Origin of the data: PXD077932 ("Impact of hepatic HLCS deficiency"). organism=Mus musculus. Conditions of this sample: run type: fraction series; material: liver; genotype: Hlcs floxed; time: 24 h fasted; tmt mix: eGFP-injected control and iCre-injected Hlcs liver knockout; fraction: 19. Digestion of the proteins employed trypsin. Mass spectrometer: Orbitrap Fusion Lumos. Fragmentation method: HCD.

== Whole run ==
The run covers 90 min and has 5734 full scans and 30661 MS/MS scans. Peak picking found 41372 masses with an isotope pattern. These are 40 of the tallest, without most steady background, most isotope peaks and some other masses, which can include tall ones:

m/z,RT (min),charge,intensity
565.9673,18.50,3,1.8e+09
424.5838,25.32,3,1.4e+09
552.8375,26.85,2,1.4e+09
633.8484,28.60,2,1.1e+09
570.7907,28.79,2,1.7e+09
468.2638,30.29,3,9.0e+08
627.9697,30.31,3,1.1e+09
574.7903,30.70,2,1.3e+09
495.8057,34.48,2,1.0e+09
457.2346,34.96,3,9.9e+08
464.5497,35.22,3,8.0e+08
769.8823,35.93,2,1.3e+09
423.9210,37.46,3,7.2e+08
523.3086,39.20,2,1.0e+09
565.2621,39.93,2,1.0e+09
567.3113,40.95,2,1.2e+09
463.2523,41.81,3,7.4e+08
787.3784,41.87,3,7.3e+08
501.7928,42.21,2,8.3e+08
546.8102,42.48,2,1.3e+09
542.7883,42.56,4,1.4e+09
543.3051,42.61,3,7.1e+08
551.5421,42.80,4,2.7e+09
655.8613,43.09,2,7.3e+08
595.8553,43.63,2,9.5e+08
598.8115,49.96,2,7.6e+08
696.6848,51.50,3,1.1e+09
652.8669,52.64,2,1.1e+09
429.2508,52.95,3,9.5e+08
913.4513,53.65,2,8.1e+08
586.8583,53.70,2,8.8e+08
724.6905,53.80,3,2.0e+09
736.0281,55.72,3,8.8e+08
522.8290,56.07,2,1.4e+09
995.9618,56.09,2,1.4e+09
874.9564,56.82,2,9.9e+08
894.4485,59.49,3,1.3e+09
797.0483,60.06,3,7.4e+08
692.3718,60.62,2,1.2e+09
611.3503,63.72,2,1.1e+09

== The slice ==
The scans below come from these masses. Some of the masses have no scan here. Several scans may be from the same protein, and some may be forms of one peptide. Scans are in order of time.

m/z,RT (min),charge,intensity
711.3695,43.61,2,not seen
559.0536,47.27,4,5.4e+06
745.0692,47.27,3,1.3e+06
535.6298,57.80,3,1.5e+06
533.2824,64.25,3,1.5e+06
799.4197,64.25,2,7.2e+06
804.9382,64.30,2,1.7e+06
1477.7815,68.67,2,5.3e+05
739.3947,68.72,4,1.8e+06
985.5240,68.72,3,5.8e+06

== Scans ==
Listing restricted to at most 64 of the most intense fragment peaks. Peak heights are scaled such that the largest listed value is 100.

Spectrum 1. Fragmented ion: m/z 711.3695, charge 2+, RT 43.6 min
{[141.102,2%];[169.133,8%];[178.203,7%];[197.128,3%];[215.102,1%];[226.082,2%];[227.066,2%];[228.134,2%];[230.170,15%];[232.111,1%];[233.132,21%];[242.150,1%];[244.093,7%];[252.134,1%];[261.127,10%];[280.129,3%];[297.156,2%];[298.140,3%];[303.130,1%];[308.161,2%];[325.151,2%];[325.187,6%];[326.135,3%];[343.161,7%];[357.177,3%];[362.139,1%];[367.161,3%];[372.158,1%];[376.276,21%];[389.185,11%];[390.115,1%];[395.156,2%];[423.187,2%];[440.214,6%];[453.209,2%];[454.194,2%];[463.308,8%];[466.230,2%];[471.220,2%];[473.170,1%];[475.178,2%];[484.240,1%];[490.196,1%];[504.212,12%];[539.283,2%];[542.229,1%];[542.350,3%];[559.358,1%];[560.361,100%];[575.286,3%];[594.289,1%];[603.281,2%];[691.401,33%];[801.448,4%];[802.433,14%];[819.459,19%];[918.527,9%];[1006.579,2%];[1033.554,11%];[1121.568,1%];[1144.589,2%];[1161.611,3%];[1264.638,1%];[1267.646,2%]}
Annotation: y1 (376.276) | y2 (463.308) | y3 (560.361) | y4 (691.401) | y5 (819.459) | y6 (918.527) | y7 (1033.554) | y8 (1161.611) | b2 (261.127) | b3 (389.185) | b4 (504.212) | b5 (603.281) | y3-H2O (542.350) | y5-H2O (801.448) | y5-NH3 (802.433) | y8-NH3 (1144.589) | b2-CH4SO (197.128) | b3-CH4SO (325.187) | b3-NH3 (372.158) | b4-CH4SO (440.214) | b5-CH4SO (539.283) | a2 (233.132) | a5 (575.286) | int(DV) (215.102) | int(VQ) (228.134) | int(LQ) (242.150) | int(QD) (244.093) | int(QDV) (343.161) | int(LQD) (357.177) | int(QDVQ) (471.220) | tag ion (230.170)
Candidate: M(+15.99)LQDVQMPSK(+229.16)
Conf.: 99%
From: Dipeptidyl peptidase 4 (Dpp4, P28843)

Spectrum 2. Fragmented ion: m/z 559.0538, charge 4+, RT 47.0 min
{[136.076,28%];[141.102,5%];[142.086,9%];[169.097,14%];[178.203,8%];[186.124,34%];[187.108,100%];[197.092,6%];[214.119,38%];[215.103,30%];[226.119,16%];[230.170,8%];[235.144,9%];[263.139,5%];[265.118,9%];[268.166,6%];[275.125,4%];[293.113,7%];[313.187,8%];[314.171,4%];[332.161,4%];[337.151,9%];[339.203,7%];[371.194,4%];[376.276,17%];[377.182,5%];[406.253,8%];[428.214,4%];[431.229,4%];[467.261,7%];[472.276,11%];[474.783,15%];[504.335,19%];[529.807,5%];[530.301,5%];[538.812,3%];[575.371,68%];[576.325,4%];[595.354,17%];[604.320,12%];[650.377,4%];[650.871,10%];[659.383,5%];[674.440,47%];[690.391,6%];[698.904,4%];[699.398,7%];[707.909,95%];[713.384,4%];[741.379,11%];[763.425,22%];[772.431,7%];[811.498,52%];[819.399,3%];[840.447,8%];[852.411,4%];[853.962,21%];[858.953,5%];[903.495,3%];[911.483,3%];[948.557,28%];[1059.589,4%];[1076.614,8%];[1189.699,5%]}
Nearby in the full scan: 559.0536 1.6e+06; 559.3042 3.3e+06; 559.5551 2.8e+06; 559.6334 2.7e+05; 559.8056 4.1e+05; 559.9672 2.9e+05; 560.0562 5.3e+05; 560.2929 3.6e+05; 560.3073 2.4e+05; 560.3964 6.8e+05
Annotation: y1 (376.276) | y2 (504.335) | y3 (575.371) | y4 (674.440) | y5 (811.498) | y5²⁺ (406.253) | y6 (948.557) | y6²⁺ (474.783) | y7 (1076.614) | y7²⁺ (538.812) | y8 (1189.699) | y8²⁺ (595.354) | y9²⁺ (659.383) | y10²⁺ (707.909) | y10³⁺ (472.276) | y11²⁺ (772.431) | y12²⁺ (853.962) | y13²⁺ (903.495) | y16²⁺ (1059.589) | b2 (215.103) | b3 (314.171) | b4 (428.214) | y7-NH3²⁺ (530.301) | y9-NH3²⁺ (650.871) | y10-NH3²⁺ (699.398) | y11-H2O²⁺ (763.425) | b2-H2O (197.092) | a2 (187.108) | int(VN-CO) (186.124) | int(VN) (214.119) | int(PQ) (226.119) | int(VY-CO) (235.144) | int(VY) (263.139) | int(YE-CO) (265.118) | int(HH) (275.125) | int(YE) (293.113) | int(VVN) (313.187) | int(PQL) (339.203) | int(NVY) (377.182) | int(PQLQ) (467.261) | int(PQLQH) (604.320) | int(PQLQHH) (741.379) | immonium Y (136.076) | tag ion (230.170)
Candidate: DVVNVYEPQLQHHVAQK(+229.16)
Conf.: 99%
From: UDP-N-acetylhexosamine pyrophosphorylase (Uap1, Q91YN5)

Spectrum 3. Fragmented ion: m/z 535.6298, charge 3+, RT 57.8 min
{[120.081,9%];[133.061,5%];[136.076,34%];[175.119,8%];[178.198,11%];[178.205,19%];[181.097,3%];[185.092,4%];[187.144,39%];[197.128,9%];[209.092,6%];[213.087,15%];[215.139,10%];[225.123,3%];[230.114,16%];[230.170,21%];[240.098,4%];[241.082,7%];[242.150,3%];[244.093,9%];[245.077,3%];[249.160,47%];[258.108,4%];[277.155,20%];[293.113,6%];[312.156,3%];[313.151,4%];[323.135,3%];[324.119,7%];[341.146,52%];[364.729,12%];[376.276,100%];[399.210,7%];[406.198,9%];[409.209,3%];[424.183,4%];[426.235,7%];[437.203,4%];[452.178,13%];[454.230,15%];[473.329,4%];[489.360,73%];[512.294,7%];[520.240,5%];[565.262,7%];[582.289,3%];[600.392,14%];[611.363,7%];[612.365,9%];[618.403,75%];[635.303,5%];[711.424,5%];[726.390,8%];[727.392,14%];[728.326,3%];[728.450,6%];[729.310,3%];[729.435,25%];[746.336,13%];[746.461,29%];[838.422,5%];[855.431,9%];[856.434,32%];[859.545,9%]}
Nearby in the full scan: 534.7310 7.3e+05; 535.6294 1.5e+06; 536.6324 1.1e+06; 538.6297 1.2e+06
Annotation: y1 (376.276) | y2 (489.360) | y3 (618.403) | y4 (746.461) | y5 (859.545) | b2 (277.155) | b3 (406.198) | b6 (746.336) | y3-H2O (600.392) | y4-H2O (728.450) | y4-NH3 (729.435) | y4-H2O²⁺ (364.729) | b6-H2O (728.326) | b6-NH3 (729.310) | a2 (249.160) | int(PD-CO) (185.092) | int(PD) (213.087) | int(QE-CO) (230.114) | int(QE-H2O) (240.098) | int(QL) (242.150) | int(DQ) (244.093) | int(QE) (258.108) | int(YE) (293.113) | int(PDQ) (341.146) | int(PDQL) (454.230) | int(PDQLQ) (582.289) | immonium Y (136.076) | tag ion (230.170)
Candidate: LYEPDQLQELK(+229.16)
Conf.: 99%
From: Constitutive coactivator of PPAR-gamma-like protein 1 (FAM120A, Q6A0A9) (or a close relative)

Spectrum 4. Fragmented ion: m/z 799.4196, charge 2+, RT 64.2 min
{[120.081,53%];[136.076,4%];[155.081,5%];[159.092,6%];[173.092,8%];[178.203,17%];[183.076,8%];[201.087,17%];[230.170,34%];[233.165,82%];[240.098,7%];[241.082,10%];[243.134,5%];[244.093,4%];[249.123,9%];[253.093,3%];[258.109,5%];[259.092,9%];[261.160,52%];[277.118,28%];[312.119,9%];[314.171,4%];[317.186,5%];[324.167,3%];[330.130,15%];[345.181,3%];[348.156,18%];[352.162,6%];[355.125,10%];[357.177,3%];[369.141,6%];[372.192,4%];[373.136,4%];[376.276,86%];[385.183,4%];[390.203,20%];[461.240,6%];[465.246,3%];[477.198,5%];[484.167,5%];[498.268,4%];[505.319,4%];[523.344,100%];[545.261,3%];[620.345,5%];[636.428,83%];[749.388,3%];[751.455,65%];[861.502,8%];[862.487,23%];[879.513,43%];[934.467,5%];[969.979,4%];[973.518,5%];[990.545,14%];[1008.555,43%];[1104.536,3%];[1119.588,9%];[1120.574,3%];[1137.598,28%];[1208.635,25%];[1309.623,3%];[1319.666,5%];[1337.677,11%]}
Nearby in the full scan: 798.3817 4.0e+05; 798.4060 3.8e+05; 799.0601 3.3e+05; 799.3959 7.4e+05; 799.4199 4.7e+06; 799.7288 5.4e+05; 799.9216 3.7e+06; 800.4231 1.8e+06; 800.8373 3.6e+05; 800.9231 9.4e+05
Annotation: y1 (376.276) | y2 (523.344) | y3 (636.428) | y4 (751.455) | y5 (879.513) | y6 (1008.555) | y7 (1137.598) | y8 (1208.635) | y9 (1337.677) | b2 (261.160) | b3 (390.203) | b4 (461.240) | y5-H2O (861.502) | y5-NH3 (862.487) | y6-H2O (990.545) | y7-H2O (1119.588) | y7-NH3 (1120.574) | y9-H2O (1319.666) | b3-H2O (372.192) | a2 (233.165) | int(EA-CO) (173.092) | int(EA-H2O) (183.076) | int(EA) (201.087) | int(EQ-H2O) (240.098) | int(EE-H2O) (241.082) | int(QD) (244.093) | int(FE-CO) (249.123) | int(EQ) (258.109) | int(EE) (259.092) | int(FE) (277.118) | int(EAE-H2O) (312.119) | int(EAE) (330.130) | int(FEA) (348.156) | int(EQD-H2O) (355.125) | int(QDL) (357.177) | int(EQD) (373.136) | int(FEAE) (477.198) | immonium F (120.081) | tag ion (230.170)
Candidate: LFEAEEQDLFK(+229.16)
Conf.: 99%
From: EH domain-containing protein 1 (Ehd1, Q9WVK4)

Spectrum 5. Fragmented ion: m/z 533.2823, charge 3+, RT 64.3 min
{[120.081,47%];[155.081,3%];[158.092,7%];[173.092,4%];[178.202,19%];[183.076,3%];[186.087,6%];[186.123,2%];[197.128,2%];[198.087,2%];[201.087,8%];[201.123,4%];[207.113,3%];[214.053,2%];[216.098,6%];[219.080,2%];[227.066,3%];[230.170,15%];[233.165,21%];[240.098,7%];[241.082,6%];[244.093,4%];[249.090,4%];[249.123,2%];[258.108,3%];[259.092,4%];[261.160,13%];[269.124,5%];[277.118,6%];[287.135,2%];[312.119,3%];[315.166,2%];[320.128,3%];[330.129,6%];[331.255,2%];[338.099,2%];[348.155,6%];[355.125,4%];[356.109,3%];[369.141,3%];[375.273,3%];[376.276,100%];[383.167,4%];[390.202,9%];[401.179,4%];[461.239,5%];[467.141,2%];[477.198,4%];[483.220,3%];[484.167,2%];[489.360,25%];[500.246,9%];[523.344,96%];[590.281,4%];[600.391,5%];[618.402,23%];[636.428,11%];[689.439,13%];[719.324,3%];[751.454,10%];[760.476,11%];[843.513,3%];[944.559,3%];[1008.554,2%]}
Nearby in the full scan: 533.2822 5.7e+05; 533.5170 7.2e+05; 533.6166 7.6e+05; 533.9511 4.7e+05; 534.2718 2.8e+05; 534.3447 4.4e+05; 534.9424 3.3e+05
The same neutral mass as scan 4, at another charge and at about the same time. The peaks in common include scan 4's b2, b3, b4, y1, y2, y3, y4 and y6.
Annotation: y1 (376.276) | y2 (523.344) | y3 (636.428) | y4 (751.454) | y6 (1008.554) | b2 (261.160) | b3 (390.202) | b4 (461.239) | b5 (590.281) | b6 (719.324) | a2 (233.165) | int(EA-CO) (173.092) | int(EA-H2O) (183.076) | int(EA) (201.087) | int(QD-CO) (216.098) | int(EQ-H2O) (240.098) | int(EE-H2O) (241.082) | int(QD) (244.093) | int(FE-CO) (249.123) | int(EQ) (258.108) | int(EE) (259.092) | int(FE) (277.118) | int(EAE-H2O) (312.119) | int(EAE) (330.129) | int(FEA) (348.155) | int(FEAE) (477.198) | immonium F (120.081) | tag ion (230.170)
Candidate: LFEAEEQDLFK(+229.16)
Conf.: 99%
From: EH domain-containing protein 1 (Ehd1, Q9WVK4)

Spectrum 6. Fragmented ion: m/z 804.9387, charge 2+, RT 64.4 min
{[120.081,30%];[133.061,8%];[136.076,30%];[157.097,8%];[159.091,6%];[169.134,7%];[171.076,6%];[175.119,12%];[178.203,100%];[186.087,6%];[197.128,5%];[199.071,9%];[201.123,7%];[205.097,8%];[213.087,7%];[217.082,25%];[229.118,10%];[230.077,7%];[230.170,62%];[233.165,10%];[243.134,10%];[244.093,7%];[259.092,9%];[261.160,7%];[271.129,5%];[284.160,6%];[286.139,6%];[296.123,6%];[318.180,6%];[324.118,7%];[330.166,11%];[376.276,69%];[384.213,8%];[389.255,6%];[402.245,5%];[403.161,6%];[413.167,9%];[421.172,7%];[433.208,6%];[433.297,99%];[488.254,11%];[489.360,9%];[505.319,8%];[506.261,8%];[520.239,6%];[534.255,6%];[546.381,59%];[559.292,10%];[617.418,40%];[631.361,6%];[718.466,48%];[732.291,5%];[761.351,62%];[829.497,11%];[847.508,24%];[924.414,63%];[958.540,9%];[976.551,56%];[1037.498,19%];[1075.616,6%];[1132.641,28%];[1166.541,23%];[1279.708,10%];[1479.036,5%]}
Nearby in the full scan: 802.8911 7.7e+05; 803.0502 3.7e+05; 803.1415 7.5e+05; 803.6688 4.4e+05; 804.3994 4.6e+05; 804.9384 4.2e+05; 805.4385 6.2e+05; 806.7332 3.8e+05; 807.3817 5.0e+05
Annotation: y1 (376.276) | y2 (433.297) | y3 (546.381) | y4 (617.418) | y5 (718.466) | y6 (847.508) | y7 (976.551) | y8 (1075.616) | y9 (1132.641) | y10 (1279.708) | b2 (217.082) | b3 (330.166) | b5 (534.255) | y6-H2O (829.497) | y7-H2O (958.540) | b2-H2O (199.071) | a5 (506.261) | int(GV) (157.097) | int(DI-CO) (201.123) | int(FG) (205.097) | int(DI) (229.118) | int(IF-CO) (233.165) | int(EE) (259.092) | int(IF) (261.160) | int(GVE) (286.139) | int(IFG) (318.180) | int(DIFG) (433.208) | immonium F (120.081) | tag ion (230.170)
Candidate: TDIFGVEETAIGK(+229.16)
Conf.: 99%
From: Splicing factor 3A subunit 1 (Sf3a1, Q8K4Z5)

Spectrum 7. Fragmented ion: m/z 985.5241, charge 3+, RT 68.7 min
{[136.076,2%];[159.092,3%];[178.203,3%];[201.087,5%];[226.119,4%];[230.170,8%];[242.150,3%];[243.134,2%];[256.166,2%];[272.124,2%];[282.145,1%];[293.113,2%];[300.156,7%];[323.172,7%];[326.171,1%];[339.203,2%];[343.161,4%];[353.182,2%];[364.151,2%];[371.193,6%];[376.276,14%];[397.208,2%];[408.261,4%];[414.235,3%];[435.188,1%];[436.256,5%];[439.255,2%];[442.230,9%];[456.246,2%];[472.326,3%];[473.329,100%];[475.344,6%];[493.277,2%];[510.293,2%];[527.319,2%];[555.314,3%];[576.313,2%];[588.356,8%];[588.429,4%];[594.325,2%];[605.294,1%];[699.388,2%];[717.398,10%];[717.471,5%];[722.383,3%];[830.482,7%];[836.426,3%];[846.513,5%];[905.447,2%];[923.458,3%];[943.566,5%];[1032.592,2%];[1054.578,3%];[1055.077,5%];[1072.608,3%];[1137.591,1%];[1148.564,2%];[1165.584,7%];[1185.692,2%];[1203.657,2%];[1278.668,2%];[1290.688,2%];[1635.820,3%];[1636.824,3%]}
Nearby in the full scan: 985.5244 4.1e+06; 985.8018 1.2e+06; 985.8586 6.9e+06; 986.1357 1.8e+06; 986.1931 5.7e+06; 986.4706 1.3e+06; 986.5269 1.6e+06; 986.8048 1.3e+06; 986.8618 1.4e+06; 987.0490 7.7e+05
Annotation: y1 (376.276) | y2 (473.329) | y3 (588.356) | y4 (717.398) | y5 (830.482) | y6 (943.566) | y7 (1072.608) | y8 (1185.692) | y17²⁺ (1054.578) | b2 (201.087) | b3 (300.156) | b4 (371.193) | b5 (442.230) | b6 (555.314) | y4-H2O (699.388) | b3-H2O (282.145) | b4-H2O (353.182) | a5 (414.235) | a6 (527.319) | int(PQ) (226.119) | int(QI) (242.150) | int(LE) (243.134) | int(AAI) (256.166) | int(YE) (293.113) | int(PPQ) (323.172) | int(PQI) (339.203) | int(PPQI) (436.256) | int(PPQIG) (493.277) | int(PPQIGT) (594.325) | immonium Y (136.076) | tag ion (230.170) | y17²⁺ isotope (1055.077)
Candidate: AEVAAIYEPPQIGTQNSLELLEDPK(+229.16)
Conf.: 99%
From: Nuclear protein localization protein 4 homolog (Nploc4, P60670)

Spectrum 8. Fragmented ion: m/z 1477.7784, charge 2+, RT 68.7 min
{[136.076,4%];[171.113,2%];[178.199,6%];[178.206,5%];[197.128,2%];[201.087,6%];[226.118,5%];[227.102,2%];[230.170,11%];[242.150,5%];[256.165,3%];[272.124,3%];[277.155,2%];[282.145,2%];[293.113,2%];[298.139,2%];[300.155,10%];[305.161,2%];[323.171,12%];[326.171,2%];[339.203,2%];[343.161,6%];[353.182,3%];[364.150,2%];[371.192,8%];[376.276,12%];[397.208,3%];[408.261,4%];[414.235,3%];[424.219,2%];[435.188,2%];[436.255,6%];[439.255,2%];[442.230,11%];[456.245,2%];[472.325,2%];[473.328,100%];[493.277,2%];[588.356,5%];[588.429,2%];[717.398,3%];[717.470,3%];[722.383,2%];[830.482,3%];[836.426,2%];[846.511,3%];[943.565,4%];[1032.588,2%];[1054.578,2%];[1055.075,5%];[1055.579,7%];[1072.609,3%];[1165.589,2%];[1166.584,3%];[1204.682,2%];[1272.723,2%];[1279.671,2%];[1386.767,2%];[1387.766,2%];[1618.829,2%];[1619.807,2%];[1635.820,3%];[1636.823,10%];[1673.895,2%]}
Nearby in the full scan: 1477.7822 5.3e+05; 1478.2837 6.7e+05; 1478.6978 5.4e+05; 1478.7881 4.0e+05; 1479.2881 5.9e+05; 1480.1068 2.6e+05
The same neutral mass as scan 7, at another charge and at about the same time. The peaks in common include scan 7's y1, y2, y3, y4, y5, y6, y7 and y17²⁺.
Annotation: y1 (376.276) | y2 (473.328) | y3 (588.356) | y4 (717.398) | y5 (830.482) | y6 (943.565) | y7 (1072.609) | y9 (1272.723) | y10 (1386.767) | y17²⁺ (1054.578) | b2 (201.087) | b3 (300.155) | b4 (371.192) | b5 (442.230) | y7-NH3 (1055.579) | b3-H2O (282.145) | b4-H2O (353.182) | b5-H2O (424.219) | a5 (414.235) | int(VA) (171.113) | int(PQ) (226.118) | int(EP) (227.102) | int(QI) (242.150) | int(AAI) (256.165) | int(IY) (277.155) | int(YE) (293.113) | int(PPQ) (323.171) | int(PQI) (339.203) | int(PPQI) (436.255) | int(PPQIG) (493.277) | immonium Y (136.076) | tag ion (230.170) | y10 isotope (1387.766)
Candidate: AEVAAIYEPPQIGTQNSLELLEDPK(+229.16)
Conf.: 99%
From: Nuclear protein localization protein 4 homolog (Nploc4, P60670)

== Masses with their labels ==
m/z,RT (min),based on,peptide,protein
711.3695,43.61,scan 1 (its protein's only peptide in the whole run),M(+15.99)LQDVQMPSK(+229.16),Dpp4 (rests on one peptide)
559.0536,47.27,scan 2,DVVNVYEPQLQHHVAQK(+229.16),Uap1
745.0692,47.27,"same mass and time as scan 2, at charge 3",DVVNVYEPQLQHHVAQK(+229.16),Uap1
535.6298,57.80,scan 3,LYEPDQLQELK(+229.16),FAM120A (or a close relative)
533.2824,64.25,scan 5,LFEAEEQDLFK(+229.16),Ehd1
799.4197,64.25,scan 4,LFEAEEQDLFK(+229.16),Ehd1
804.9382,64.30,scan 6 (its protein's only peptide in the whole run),TDIFGVEETAIGK(+229.16),Sf3a1 (rests on one peptide)
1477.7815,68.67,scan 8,AEVAAIYEPPQIGTQNSLELLEDPK(+229.16),Nploc4
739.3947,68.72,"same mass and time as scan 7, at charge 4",AEVAAIYEPPQIGTQNSLELLEDPK(+229.16),Nploc4
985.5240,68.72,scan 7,AEVAAIYEPPQIGTQNSLELLEDPK(+229.16),Nploc4